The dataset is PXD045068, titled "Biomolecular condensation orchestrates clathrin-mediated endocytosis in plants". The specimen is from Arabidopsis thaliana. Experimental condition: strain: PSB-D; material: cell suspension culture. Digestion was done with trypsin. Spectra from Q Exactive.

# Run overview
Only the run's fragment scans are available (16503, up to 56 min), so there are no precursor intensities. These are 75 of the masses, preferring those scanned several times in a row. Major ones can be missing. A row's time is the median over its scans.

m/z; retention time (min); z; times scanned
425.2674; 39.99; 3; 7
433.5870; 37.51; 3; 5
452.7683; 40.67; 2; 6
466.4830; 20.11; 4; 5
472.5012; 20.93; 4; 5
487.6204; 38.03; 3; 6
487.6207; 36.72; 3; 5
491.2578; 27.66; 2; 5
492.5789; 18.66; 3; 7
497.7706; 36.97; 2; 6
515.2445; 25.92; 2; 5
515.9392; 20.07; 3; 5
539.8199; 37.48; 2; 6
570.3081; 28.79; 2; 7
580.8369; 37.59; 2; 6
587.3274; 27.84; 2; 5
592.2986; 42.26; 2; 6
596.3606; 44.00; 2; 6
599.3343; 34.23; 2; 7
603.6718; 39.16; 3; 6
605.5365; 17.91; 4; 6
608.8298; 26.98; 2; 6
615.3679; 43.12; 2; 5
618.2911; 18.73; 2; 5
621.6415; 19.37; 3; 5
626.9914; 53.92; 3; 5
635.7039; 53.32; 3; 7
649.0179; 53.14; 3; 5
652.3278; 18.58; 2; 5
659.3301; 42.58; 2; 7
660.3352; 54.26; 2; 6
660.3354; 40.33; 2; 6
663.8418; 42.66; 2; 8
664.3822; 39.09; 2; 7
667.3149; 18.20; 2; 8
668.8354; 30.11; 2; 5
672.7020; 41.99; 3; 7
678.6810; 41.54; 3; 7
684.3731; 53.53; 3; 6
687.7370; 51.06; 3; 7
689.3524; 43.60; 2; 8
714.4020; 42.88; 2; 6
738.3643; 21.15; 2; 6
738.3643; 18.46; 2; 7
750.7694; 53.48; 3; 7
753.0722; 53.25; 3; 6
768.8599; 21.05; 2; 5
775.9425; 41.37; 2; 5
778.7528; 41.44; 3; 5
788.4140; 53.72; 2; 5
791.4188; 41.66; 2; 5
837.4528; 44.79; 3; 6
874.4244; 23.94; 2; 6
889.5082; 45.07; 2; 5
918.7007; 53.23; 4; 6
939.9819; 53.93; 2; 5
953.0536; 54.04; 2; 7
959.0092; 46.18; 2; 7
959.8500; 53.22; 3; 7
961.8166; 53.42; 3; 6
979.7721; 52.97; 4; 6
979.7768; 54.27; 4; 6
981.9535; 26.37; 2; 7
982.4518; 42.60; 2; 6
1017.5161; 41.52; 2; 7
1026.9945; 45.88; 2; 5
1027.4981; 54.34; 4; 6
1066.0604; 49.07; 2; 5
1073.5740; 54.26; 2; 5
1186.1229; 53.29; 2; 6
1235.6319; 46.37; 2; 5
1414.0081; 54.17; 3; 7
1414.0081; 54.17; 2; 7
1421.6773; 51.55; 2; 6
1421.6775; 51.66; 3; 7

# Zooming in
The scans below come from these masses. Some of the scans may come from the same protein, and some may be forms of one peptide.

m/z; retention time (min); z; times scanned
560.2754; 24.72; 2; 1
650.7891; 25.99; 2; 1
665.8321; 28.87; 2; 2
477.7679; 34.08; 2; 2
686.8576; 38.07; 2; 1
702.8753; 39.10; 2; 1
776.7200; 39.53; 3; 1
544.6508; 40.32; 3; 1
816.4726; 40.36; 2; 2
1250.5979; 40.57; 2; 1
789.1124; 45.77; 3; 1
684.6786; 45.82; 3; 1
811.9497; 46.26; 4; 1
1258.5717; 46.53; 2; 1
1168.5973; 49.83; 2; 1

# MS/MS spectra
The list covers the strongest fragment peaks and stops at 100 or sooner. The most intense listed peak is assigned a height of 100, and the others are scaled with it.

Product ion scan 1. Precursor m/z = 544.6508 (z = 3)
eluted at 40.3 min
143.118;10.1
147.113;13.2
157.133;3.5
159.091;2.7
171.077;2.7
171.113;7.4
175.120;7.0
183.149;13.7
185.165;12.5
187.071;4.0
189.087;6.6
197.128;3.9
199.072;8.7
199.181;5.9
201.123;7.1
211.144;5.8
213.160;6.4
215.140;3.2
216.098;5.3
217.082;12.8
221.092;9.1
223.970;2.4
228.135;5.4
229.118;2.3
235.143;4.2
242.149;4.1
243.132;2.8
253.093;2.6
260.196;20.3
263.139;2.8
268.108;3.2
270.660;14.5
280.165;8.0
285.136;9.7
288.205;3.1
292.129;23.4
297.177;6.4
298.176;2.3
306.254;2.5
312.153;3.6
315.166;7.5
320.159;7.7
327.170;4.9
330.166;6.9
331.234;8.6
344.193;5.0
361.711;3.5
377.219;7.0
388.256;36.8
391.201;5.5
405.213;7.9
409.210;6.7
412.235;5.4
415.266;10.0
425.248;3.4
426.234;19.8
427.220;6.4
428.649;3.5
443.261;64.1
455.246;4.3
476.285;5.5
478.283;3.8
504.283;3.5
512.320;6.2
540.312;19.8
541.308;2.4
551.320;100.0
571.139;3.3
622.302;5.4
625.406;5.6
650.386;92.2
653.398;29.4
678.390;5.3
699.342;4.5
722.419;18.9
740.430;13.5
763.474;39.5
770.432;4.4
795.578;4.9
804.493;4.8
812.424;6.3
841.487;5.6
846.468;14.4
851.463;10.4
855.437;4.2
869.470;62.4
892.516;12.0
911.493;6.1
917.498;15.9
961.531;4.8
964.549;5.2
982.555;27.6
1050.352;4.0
Top candidate: KTNVPLSELVYGALK
Posterior probability: 99%
Peak assignments: 551.320: y5, 650.386: y6, 443.261: b4, 869.470: b8, 763.474: y7, 388.256: y4, 653.398: b6, 982.555: b9, 292.129: int(YGA), 260.196: y2, 426.234: b4-NH3, 540.312: b5, 722.419: b7-H2O, 270.660: b5++, 183.149: int(PL-CO), 740.430: b7, 147.113: y1, 217.082: int(SE), 185.165: int(LV-CO), 892.516: y8, 851.463: b8-H2O, 415.266: a4, 221.092: int(YG), 199.072: int(SE-H2O), 331.234: y3, 280.165: int(PLS-H2O), 405.213: int(YGAL), 320.159: int(VYG), 315.166: int(TNV), 201.123: int(LS), 330.166: int(LSE), 189.087: int(SE-CO), 427.220: int(PLSE), 213.160: int(LV), 512.320: a5, 211.144: int(PL), 625.406: a6, 391.201: int(VYGA), 216.098: int(TN), 964.549: b9-H2O, 344.193: b3, 327.170: b3-NH3, 961.531: y9-H2O, 235.143: int(VY-CO), 242.149: int(GAL), 197.128: int(VP), 312.153: int(LSE-H2O), 361.711: b7-H2O++, 425.248: b4-H2O, 215.140: int(EL-CO), 243.132: int(EL), 263.139: int(VY), 298.176: int(PLS)

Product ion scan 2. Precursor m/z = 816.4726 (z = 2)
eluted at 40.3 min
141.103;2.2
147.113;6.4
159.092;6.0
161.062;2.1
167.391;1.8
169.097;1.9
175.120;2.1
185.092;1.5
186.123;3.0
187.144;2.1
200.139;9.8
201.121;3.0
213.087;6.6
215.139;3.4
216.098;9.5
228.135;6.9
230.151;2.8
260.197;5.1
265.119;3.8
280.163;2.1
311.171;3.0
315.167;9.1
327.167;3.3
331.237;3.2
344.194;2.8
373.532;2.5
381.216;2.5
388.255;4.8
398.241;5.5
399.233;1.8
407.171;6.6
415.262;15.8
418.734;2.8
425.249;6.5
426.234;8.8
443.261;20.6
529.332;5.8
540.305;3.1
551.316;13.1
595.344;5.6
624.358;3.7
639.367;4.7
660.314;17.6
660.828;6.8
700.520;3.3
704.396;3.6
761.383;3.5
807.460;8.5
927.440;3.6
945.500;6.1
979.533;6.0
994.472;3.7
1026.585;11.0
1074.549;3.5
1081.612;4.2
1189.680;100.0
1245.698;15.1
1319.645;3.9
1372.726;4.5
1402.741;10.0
The same neutral mass as scan 1, at another charge and at about the same time. The peaks in common include that scan's b3, b4, b5, y1, y2, y3, y4 and y5.
Top candidate: KTNVPLSELVYGALK
Posterior probability: 99%
Peak assignments: 1189.680: y11, 443.261: b4, 551.316: y5, 216.098: int(TN), 315.167: int(TNV), 426.234: b4-NH3, 807.460: precursor-H2O++, 425.249: b4-H2O, 147.113: y1, 979.533: y9, 595.344: y11++, 260.197: y2, 388.255: y4, 639.367: int(PLSELV), 1372.726: b13, 1081.612: b10, 327.167: b3-NH3, 331.237: y3, 540.305: b5, 311.171: int(NVP), 230.151: b2, 344.194: b3

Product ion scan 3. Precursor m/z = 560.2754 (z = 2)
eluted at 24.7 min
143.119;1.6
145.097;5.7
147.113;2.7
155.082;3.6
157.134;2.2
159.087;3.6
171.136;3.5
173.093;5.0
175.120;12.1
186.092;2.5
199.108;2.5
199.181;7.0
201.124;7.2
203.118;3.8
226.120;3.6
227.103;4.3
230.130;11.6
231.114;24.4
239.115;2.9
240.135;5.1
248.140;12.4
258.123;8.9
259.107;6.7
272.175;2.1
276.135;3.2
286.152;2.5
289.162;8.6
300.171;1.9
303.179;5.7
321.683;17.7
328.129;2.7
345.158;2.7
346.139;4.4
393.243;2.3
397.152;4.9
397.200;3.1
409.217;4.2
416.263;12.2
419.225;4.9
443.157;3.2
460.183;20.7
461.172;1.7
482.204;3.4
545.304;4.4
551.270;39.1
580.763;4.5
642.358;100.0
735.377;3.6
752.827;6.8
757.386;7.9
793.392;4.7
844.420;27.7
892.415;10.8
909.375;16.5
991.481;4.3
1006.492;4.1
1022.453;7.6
Top candidate: QFSDPELQR
Posterior probability: 99%
Peak assignments: 642.358: y5, 551.270: precursor-H2O++, 844.420: y7, 460.183: b4-H2O, 321.683: y5++, 248.140: a2, 416.263: y3, 175.120: y1, 258.123: b2-H2O, 757.386: y6, 259.107: b2-NH3, 303.179: y2, 545.304: y4, 346.139: b3-NH3, 991.481: y8, 227.103: int(PE), 276.135: b2, 345.158: b3-H2O, 286.152: y2-NH3, 199.108: int(PE-CO), 461.172: b4-NH3

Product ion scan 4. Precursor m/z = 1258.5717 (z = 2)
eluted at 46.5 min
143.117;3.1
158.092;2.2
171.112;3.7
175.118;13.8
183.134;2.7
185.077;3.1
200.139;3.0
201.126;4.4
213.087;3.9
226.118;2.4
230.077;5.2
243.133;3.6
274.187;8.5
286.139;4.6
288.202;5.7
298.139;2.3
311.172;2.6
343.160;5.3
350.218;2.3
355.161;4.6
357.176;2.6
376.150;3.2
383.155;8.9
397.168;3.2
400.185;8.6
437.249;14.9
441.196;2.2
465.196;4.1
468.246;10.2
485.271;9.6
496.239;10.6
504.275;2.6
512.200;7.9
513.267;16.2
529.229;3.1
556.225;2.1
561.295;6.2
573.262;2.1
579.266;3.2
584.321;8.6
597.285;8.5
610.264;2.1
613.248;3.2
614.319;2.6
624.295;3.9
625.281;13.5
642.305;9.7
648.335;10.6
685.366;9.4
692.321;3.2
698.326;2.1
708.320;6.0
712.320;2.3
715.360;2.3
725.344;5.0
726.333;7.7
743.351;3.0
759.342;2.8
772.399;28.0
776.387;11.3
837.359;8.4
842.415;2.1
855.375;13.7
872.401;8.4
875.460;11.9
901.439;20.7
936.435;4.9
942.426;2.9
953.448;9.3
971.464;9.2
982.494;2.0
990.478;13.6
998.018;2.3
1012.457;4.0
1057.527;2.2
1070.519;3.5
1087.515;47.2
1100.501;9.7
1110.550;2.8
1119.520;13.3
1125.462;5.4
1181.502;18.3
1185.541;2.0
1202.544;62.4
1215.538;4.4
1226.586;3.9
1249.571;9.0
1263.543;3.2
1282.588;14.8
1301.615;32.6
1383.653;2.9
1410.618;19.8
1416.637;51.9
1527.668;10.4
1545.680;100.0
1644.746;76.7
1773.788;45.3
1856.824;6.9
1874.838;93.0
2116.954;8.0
Top candidate: GLDNLETEVEDVDWESTFYVR
Posterior probability: 99%
Peak assignments: 1545.680: y12, 1874.838: y15, 1644.746: y13, 1202.544: y9, 1416.637: y11, 1087.515: y8, 1773.788: y14, 1301.615: y10, 772.399: y6, 901.439: y7, 513.267: b5, 437.249: y3, 175.118: y1, 855.375: b8-NH3, 625.281: b6-NH3, 496.239: b5-NH3, 1527.668: y12-H2O, 642.305: b6, 1100.501: b10, 485.271: a5, 685.366: y5, 953.448: b9-H2O, 971.464: b9, 1249.571: precursor-H2O++, 383.155: b4-NH3, 584.321: y4, 400.185: b4, 274.187: y2, 872.401: b8, 2116.954: y17, 726.333: b7-NH3, 1856.824: y15-H2O, 343.160: int(LDN), 230.077: int(DN), 725.344: b7-H2O, 286.139: b3, 1215.538: b11, 465.196: int(ESTF), 624.295: b6-H2O, 171.112: b2, 243.133: int(LE), 143.117: a2, 743.351: b7, 357.176: int(NLE), 715.360: a7, 158.092: y1-NH3

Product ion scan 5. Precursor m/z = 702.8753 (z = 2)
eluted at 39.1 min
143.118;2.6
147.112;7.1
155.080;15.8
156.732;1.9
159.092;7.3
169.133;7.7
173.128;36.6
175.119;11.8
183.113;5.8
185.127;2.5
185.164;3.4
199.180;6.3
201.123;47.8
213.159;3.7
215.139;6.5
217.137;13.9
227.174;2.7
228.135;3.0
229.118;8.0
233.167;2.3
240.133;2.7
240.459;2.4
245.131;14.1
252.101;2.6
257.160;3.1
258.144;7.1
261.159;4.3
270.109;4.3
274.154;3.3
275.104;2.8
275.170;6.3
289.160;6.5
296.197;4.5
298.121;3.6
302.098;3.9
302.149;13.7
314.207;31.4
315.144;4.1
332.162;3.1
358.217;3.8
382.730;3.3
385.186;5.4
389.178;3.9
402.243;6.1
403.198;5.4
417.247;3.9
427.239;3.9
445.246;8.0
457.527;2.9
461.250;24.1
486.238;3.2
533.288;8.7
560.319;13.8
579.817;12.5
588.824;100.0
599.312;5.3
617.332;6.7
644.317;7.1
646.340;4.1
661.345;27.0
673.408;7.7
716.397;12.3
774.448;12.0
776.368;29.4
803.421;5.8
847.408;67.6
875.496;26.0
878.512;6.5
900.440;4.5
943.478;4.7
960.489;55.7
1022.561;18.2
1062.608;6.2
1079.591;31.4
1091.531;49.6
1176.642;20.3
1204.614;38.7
Top candidate: TVLMLADQMINR
Posterior probability: 90%
Peak assignments: 847.408: y7, 960.489: y8, 1091.531: y9, 201.123: b2, 1204.614: y10, 173.128: a2, 314.207: b3, 776.368: y6, 661.345: y5, 245.131: int(LM), 217.137: int(LM-CO), 175.119: y1, 533.288: y4, 445.246: b4, 644.317: y5-NH3, 289.160: y2, 402.243: y3, 183.113: b2-H2O, 296.197: b3-H2O, 427.239: b4-H2O, 358.217: int(LML), 213.159: int(VL), 185.164: int(VL-CO), 228.135: int(IN), 185.127: int(LA)

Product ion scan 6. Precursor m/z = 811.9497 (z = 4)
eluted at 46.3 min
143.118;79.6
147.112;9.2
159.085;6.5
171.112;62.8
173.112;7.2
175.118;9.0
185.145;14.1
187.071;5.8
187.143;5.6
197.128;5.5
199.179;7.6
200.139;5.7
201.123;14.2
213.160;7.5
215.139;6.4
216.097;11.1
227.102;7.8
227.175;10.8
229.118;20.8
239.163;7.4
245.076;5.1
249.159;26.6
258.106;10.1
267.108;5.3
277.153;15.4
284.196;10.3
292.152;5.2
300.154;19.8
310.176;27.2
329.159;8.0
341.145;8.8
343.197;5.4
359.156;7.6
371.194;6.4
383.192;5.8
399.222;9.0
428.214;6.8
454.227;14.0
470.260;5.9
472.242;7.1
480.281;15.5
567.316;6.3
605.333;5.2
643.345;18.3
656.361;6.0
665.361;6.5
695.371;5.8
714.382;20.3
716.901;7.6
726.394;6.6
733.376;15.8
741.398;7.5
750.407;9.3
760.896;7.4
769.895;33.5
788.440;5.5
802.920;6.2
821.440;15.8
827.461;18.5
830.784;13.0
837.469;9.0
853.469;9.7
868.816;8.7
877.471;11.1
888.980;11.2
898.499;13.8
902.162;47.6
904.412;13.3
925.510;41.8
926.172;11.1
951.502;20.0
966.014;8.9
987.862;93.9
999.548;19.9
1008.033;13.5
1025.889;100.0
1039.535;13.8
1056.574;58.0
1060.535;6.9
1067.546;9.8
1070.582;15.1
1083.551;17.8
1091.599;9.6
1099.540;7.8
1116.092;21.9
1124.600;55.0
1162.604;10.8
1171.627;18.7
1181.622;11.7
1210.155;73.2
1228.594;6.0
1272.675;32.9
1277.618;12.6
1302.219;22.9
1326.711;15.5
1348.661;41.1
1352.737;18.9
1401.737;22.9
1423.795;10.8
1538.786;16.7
Top candidate: AVLDAATIAGLHPLHLIHETTATALAYGIYK
Posterior probability: 99%
Peak assignments: 987.862: y28+++, 143.118: a2, 1210.155: y22++, 171.112: b2, 1056.574: y19++, 902.162: y25+++, 769.895: y14++, 1272.675: y12, 310.176: y2, 249.159: int(IY-CO), 1401.737: y13, 1302.219: y24++, 1116.092: y20-H2O++, 229.118: int(LD), 714.382: y6, 951.502: y17++, 999.548: y9, 300.154: int(LDA), 1352.737: y25++, 1171.627: y11, 827.461: y7, 643.345: y5, 1538.786: y14, 480.281: y4, 277.153: int(IY), 1070.582: y10, 201.123: int(LD-CO), 898.499: y8, 830.784: y23+++, 227.175: int(LI), 284.196: b3, 258.106: int(DAA), 750.407: y20+++, 147.112: y1, 399.222: b4, 199.179: int(LI-CO), 359.156: int(DAAT), 213.160: int(VL), 760.896: y14-H2O++, 215.139: int(TI), 371.194: int(LDAA), 567.316: b12++, 470.260: b5, 187.071: int(DA), 187.143: int(TI-CO), 197.128: int(TI-H2O), 343.197: int(TIAG), 267.108: int(HE)

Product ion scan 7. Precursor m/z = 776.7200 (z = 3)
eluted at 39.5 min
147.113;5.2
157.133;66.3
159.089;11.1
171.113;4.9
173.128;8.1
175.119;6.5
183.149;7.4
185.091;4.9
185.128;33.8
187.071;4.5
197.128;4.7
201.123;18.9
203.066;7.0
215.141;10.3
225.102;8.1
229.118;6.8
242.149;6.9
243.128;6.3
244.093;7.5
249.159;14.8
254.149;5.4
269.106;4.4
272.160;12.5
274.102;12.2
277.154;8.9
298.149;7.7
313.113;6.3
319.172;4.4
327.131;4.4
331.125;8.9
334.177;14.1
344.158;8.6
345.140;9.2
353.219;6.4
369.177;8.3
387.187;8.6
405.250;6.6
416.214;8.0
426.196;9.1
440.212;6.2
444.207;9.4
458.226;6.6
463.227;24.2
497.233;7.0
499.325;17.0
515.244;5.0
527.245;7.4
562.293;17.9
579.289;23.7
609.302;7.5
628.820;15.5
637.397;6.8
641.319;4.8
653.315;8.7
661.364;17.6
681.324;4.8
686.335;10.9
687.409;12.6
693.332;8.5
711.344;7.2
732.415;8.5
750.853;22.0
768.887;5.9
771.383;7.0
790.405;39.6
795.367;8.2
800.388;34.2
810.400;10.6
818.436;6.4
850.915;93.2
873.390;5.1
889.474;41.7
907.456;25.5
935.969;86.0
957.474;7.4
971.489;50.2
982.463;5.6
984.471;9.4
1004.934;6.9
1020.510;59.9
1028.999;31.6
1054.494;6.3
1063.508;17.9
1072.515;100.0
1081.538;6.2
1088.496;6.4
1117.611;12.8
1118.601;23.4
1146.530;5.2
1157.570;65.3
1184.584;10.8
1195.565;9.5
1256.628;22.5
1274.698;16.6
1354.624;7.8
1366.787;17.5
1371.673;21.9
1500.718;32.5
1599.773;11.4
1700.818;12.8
Top candidate: ALSDAGLTVEDVHMVEVVGSGSR
Posterior probability: 99%
Peak assignments: 1072.515: b11, 850.915: y16++, 935.969: y18++, 157.133: a2, 1157.570: y11, 1020.510: y10, 971.489: y19++, 889.474: y9, 790.405: y8, 800.388: y15++, 185.128: b2, 1500.718: y14, 1028.999: y20++, 907.456: y17++, 463.227: y5, 579.289: y11++, 1256.628: y12, 750.853: y14++, 1371.673: y13, 201.123: int(LS), 562.293: y6, 1063.508: y21-H2O++, 661.364: y7, 628.820: y12++, 1700.818: y16, 272.160: b3, 274.102: int(SDA), 1599.773: y15, 686.335: y13++, 215.141: int(LT), 331.125: int(SDAG), 387.187: b4, 369.177: b4-H2O, 173.128: int(LS-CO), 1354.624: y13-NH3, 244.093: int(DAG), 711.344: b14-H2O++, 203.066: int(SD), 497.233: b6-H2O, 242.149: int(AGL), 229.118: int(VE), 458.226: b5, 175.119: y1, 1054.494: b11-H2O, 440.212: b5-H2O, 254.149: b3-H2O, 515.244: b6, 171.113: int(GL), 197.128: int(LT-H2O), 187.071: int(DA), 269.106: int(HM), 319.172: y3

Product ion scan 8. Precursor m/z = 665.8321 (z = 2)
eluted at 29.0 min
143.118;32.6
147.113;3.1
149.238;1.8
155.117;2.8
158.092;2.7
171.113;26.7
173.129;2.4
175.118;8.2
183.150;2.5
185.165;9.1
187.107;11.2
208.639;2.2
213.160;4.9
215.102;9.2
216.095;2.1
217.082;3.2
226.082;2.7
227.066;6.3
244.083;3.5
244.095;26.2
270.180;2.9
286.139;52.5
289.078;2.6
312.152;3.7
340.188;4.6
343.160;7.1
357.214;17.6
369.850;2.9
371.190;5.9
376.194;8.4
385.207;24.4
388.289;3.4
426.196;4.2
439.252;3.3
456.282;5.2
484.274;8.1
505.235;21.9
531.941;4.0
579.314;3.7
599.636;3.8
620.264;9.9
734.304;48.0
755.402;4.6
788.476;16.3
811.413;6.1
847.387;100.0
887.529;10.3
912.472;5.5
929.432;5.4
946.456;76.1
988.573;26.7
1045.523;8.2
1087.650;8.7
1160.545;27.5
Top candidate: GIDVVLNDESNR
Posterior probability: 99%
Peak assignments: 847.387: y7, 946.456: y8, 286.139: b3, 734.304: y6, 143.118: a2, 1160.545: y10, 171.113: b2, 385.207: b4, 505.235: y4, 357.214: a4, 187.107: int(DV-CO), 620.264: y5, 215.102: int(DV), 185.165: int(VL-CO), 376.194: y3, 175.118: y1, 1045.523: y9, 484.274: b5, 929.432: y8-NH3, 456.282: a5, 213.160: int(VL), 217.082: int(ES), 158.092: y1-NH3
Probably mixed in: DQVTVTQVTIAR, charge 2, m/z 665.87; its peaks: 343.160: b3, 887.529: y8, 988.573: y9, 1087.650: y10

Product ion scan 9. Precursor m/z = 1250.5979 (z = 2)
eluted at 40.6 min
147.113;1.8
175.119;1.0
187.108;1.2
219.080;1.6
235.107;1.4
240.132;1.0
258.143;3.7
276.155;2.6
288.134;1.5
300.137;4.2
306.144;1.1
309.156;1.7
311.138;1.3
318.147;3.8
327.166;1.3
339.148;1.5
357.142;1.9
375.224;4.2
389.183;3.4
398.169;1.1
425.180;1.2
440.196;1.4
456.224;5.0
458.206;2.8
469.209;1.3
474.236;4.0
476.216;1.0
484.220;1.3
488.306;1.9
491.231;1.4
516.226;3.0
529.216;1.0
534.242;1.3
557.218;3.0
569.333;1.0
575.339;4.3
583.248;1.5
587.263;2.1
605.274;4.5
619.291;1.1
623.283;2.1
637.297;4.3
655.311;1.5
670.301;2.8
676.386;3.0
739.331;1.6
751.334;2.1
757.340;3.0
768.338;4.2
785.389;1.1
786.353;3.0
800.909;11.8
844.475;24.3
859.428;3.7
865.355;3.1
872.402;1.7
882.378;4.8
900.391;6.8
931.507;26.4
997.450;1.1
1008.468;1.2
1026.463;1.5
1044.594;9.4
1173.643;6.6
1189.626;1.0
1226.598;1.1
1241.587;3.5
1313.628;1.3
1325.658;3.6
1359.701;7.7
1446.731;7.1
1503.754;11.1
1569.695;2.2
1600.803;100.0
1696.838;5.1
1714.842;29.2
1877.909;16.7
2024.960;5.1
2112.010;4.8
Top candidate: MSVASFYNPGSDAEISPATSLVEK
Posterior probability: 99%
Peak assignments: 1600.803: y16, 1714.842: y17, 931.507: y9, 844.475: y8, 1877.909: y18, 800.909: y16++, 1503.754: y15, 1044.594: y10, 1359.701: y13, 1446.731: y14, 900.391: b8, 1173.643: y11, 1696.838: y17-H2O, 2024.960: y19, 882.378: b8-H2O, 2112.010: y20, 605.274: b6-H2O, 575.339: y5, 300.137: b3-H2O, 768.338: b7-H2O, 375.224: y3, 318.147: b3, 258.143: y2-H2O, 1241.587: precursor-H2O++, 389.183: b4, 676.386: y6, 557.218: int(PGSDAE), 786.353: b7, 458.206: b5-H2O, 276.155: y2, 1569.695: b15, 623.283: b6, 357.142: int(PGSD), 488.306: y4, 147.113: y1, 872.402: a8, 219.080: b2, 288.134: int(ASF-H2O), 235.107: int(SF), 311.138: int(FY), 469.209: int(ASFY), 425.180: int(FYN), 187.108: int(SV), 398.169: int(SFY), 306.144: int(ASF), 997.450: b9, 476.216: b5

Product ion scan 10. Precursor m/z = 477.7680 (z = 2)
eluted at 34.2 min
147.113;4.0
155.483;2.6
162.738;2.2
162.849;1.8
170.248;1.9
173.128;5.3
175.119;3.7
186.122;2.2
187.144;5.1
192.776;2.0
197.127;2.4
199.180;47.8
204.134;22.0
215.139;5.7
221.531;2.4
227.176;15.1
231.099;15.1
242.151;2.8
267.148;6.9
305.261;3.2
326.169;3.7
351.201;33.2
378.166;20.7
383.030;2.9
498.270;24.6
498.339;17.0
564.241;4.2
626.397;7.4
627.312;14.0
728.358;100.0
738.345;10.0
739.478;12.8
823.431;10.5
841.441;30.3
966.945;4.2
Top candidate: ILTEFFGK
Posterior probability: 99%
Peak assignments: 728.358: y6, 199.180: a2, 351.201: y3, 841.441: y7, 498.270: y4, 204.134: y2, 378.166: int(TEF), 227.176: b2, 231.099: int(TE), 627.312: y5, 823.431: y7-H2O, 215.139: int(LT), 187.144: int(LT-CO), 147.113: y1, 197.127: int(LT-H2O), 186.122: y2-H2O

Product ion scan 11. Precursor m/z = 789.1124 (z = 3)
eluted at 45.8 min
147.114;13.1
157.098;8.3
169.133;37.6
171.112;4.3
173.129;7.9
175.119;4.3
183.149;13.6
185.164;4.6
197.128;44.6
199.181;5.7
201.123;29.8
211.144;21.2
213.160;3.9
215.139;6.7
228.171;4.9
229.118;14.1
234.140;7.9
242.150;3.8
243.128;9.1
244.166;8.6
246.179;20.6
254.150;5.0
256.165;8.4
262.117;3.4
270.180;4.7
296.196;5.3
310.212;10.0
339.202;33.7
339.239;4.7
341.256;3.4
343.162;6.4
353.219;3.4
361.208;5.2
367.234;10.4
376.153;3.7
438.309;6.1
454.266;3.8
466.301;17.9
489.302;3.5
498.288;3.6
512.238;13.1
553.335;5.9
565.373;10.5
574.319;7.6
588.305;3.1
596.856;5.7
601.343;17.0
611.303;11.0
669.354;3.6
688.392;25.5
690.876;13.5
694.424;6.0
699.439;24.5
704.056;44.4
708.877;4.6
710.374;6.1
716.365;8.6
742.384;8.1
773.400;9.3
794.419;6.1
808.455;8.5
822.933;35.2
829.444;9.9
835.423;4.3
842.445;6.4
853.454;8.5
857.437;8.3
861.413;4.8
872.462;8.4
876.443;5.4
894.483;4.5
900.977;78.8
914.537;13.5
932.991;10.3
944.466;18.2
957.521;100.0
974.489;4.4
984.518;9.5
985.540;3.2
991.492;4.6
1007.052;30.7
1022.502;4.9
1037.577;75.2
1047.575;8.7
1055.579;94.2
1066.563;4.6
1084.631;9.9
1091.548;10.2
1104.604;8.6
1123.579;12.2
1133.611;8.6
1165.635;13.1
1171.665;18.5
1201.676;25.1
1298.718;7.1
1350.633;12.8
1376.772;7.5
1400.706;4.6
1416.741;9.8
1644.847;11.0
Top candidate: VGVPVLGVVENMSGLSQPLKDVK
Posterior probability: 99%
Peak assignments: 957.521: y18++, 1055.579: y20++, 900.977: y17++, 704.056: y20+++, 822.933: y15++, 339.202: int(QPL), 1007.052: y19++, 699.439: y6, 246.179: y2, 1171.665: y11, 466.301: int(PVLGV), 914.537: y8, 147.114: y1, 1644.847: y15, 565.373: b6, 367.234: int(PVLG), 310.212: int(PVL), 1084.631: y10, 1416.741: y13, 773.400: y14++, 1133.611: y22++, 872.462: y16++, 256.165: b3, 157.098: b2, 343.162: int(VEN), 553.335: int(PLKDV), 296.196: int(VPV), 361.208: y3, 254.150: int(GVP), 228.171: a3, 339.239: int(PLK), 270.180: int(VLG), 708.877: y13++, 454.266: int(PLKD), 489.302: y4, 353.219: b4
Probably mixed in: DLDGSFSFVVYDSK, charge 2, m/z 789.87; its peaks: 229.118: b2, 611.303: y5, 710.374: y6, 857.437: y7, 944.466: y8

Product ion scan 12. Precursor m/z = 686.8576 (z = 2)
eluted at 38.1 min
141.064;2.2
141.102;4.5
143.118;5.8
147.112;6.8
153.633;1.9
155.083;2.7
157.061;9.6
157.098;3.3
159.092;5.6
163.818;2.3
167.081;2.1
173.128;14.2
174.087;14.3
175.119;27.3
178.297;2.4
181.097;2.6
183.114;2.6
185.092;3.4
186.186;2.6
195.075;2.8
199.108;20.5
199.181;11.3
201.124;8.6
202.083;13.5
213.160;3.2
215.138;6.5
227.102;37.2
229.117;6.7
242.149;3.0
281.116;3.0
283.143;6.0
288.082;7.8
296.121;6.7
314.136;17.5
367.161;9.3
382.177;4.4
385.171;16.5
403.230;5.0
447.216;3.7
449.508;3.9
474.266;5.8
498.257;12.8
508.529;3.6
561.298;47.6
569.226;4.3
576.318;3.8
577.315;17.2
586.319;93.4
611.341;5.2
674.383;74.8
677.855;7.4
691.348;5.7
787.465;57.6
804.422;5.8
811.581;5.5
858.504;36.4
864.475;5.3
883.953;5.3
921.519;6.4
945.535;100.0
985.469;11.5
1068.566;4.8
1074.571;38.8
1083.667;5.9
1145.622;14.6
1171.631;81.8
Top candidate: NSPESAIISAIDR
Posterior probability: 99%
Peak assignments: 945.535: y9, 586.319: y11++, 1171.631: y11, 674.383: y6, 787.465: y7, 561.298: y5, 1074.571: y10, 227.102: int(PE), 858.504: y8, 175.119: y1, 199.108: int(PE-CO), 314.136: int(SPE), 577.315: y11-H2O++, 385.171: int(PESA), 174.087: a2, 173.128: int(IS-CO), 202.083: b2, 498.257: int(PESAI), 201.124: int(IS), 677.855: precursor-H2O++, 296.121: int(SPE-H2O), 229.117: int(ID), 474.266: y4, 611.341: int(PESAII), 403.230: y3, 569.226: b6-NH3, 185.092: int(SP), 157.098: int(SP-CO), 183.114: int(IS-H2O), 167.081: int(SP-H2O)

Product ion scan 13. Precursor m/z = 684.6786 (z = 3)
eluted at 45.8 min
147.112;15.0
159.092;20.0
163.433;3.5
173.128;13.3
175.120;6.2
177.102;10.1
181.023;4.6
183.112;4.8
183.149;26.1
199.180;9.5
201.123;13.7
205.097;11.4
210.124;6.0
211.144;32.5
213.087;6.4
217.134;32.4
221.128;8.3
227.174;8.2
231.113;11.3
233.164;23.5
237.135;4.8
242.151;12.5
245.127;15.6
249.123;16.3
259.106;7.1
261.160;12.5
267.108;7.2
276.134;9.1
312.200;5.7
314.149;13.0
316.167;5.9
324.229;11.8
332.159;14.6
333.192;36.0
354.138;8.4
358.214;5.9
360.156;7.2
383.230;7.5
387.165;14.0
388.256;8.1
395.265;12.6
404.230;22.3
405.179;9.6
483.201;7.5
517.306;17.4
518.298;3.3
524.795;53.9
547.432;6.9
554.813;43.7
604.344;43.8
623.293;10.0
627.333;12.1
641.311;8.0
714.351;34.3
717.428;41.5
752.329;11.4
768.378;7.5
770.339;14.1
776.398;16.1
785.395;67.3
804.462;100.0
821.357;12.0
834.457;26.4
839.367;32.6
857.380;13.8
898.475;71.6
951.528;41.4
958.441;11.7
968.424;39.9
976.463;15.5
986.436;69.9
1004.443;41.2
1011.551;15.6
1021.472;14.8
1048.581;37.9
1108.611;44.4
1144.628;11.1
Top candidate: EFQVHESFPFSISLAWK
Posterior probability: 99%
Peak assignments: 804.462: y7, 986.436: b8-H2O, 524.795: y9++, 604.344: y5, 717.428: y6, 951.528: y8, 1004.443: b8, 1048.581: y9, 333.192: y2, 839.367: b7-H2O, 217.134: int(FP-CO), 404.230: y3, 159.092: immonium W, 517.306: y4, 249.123: a2, 245.127: int(FP), 147.112: y1, 332.159: int(SFP), 770.339: b6, 387.165: b3-H2O, 857.380: b7, 201.123: int(SI), 173.128: int(SI-CO), 314.149: int(SFP-H2O), 752.329: b6-H2O, 623.293: b5-H2O, 405.179: b3, 276.134: int(FQ), 354.138: int(HES), 641.311: b5, 267.108: int(HE), 259.106: b2-H2O, 316.167: y2-NH3, 183.112: int(SI-H2O), 237.135: int(VH)

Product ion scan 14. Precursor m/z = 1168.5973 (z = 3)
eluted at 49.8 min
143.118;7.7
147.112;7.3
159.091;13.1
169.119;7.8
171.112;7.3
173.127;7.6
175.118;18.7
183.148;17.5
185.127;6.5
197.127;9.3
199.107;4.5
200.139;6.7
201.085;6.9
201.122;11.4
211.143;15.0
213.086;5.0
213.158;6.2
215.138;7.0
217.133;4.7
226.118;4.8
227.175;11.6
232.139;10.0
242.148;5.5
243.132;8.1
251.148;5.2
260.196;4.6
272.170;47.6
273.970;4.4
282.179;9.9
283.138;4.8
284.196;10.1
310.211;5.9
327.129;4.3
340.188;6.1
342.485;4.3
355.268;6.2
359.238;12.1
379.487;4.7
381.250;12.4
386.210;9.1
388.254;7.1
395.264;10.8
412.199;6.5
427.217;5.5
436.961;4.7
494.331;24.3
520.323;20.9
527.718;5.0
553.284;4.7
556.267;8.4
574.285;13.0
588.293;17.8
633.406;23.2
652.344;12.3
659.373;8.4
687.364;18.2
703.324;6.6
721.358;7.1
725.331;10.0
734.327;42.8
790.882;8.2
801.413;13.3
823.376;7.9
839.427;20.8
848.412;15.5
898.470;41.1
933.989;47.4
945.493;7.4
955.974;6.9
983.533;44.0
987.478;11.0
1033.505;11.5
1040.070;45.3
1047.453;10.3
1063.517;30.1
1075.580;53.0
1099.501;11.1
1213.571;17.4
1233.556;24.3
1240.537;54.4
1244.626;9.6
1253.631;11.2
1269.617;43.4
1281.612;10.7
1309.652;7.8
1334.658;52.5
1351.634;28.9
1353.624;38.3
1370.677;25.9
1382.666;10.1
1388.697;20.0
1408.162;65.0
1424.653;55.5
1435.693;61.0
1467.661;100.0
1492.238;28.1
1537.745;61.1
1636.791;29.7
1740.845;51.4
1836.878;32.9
Top candidate: ILGVHIMAPNAGELIHEAVLAINYDASSEDIAR with an M+1 precursor
Posterior probability: 90%
Peak assignments: 1537.745: y14, 1435.693: y27++, 1424.653: y13, 1240.537: y11, 1075.580: b21++, 1334.658: y25++, 933.989: b18++, 1040.070: b20++, 983.533: b19++, 898.470: b17++, 1353.624: y12, 1836.878: y17, 1636.791: y15, 1492.238: y28++, 633.406: b6, 520.323: b5, 175.118: y1, 848.412: y8, 652.344: b13++, 359.238: y3, 227.175: b2, 987.478: y18++, 284.196: b3, 243.132: int(EL), 143.118: int(LG-CO), 171.112: int(LG), 215.138: int(EL-CO), 201.085: int(EA), 185.127: int(LA), 213.158: int(VL), 251.148: int(HI), 283.138: int(APN)

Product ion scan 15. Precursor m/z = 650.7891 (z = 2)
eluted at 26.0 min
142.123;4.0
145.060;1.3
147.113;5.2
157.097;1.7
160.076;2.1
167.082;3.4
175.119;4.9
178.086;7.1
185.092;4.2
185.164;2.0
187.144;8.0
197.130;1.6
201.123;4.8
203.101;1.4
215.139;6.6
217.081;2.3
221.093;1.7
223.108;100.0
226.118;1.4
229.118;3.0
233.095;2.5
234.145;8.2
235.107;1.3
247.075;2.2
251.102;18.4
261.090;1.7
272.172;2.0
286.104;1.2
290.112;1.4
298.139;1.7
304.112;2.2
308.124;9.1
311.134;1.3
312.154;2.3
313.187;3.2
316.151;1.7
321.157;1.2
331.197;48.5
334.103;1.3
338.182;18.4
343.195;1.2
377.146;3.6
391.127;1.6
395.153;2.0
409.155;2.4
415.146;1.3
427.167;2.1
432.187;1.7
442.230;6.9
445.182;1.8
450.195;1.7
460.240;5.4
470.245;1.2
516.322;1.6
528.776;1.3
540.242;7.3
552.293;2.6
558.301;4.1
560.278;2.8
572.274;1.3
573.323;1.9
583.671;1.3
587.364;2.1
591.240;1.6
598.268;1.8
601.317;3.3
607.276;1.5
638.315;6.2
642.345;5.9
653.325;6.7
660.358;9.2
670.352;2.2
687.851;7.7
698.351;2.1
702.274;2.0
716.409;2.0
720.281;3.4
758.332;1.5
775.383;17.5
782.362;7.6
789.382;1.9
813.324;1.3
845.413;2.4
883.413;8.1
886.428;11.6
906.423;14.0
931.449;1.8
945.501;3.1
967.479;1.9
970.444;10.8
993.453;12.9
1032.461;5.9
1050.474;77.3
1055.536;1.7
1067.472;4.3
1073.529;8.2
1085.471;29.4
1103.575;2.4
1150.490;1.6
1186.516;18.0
Top candidate: SYGSMDSLEPSK
Posterior probability: 99%
Peak assignments: 223.108: a2, 1050.474: y10, 331.197: y3, 251.102: b2, 775.383: y7, 906.423: y8, 993.453: y9, 660.358: y6, 308.124: b3, 234.145: y2, 442.230: y4-H2O, 642.345: y6-H2O, 1032.461: y10-H2O, 460.240: y4, 147.113: y1, 201.123: int(SL), 185.092: int(PS), 377.146: b4-H2O, 167.082: int(PS-H2O), 313.187: y3-H2O, 247.075: int(MD), 395.153: b4, 573.323: y5, 598.268: y11-H2O++, 298.139: int(DSL-H2O), 221.093: int(YG), 316.151: int(DSL), 157.097: int(PS-CO), 391.127: int(GSMD), 607.276: y11++, 290.112: b3-H2O, 145.060: int(GS)

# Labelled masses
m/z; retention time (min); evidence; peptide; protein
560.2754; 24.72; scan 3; QFSDPELQR; HSP70-15 (or a close relative)
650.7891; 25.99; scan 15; SYGSMDSLEPSK; AT5G14540 protein (B9DHK3)
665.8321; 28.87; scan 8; GIDVVLNDESNR; HSP70-15 (or a close relative)
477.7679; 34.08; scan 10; ILTEFFGK; HSP70-15 (or a close relative)
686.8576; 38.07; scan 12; NSPESAIISAIDR; AT5G14540 protein (B9DHK3)
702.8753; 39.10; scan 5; TVLMLADQMINR; CKL2 (or a close relative)
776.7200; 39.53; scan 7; ALSDAGLTVEDVHMVEVVGSGSR; HSP70-15
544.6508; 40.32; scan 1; KTNVPLSELVYGALK; HSP70-15 (or a close relative)
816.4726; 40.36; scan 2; KTNVPLSELVYGALK; HSP70-15 (or a close relative)
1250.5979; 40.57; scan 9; MSVASFYNPGSDAEISPATSLVEK; ACO2
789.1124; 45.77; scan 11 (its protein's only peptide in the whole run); VGVPVLGVVENMSGLSQPLKDVK; NBP35 (rests on one peptide)
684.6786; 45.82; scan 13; EFQVHESFPFSISLAWK; HSP70-15 (or a close relative)
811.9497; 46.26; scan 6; AVLDAATIAGLHPLHLIHETTATALAYGIYK; HSP70-15
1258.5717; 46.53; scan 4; GLDNLETEVEDVDWESTFYVR; ACO2
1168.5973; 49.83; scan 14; ILGVHIMAPNAGELIHEAVLAINYDASSEDIAR with an M+1 precursor; LPD1

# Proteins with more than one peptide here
- Scans 1, 2, 3, 6, 7, 8, 10 and 13: 7 peptides of Heat shock 70 kDa protein 15 (HSP70-15, F4HQD4). These scans cover residues 22-33, 74-82, 155-185, 321-343, 350-357, 388-404 and 581-595 of its 831 residues. 5 of the peptides could also come from a close relative.
- Scans 4 and 9: 2 peptides of 1-aminocyclopropane-1-carboxylate oxidase 2 (ACO2, Q41931). These scans cover residues 76-96 and 248-271 of its 320 residues.
- Scans 12 and 15: 2 peptides of AT5G14540 protein (At5g14540, B9DHK3). These scans cover residues 101-112 and 120-132 of its 547 residues.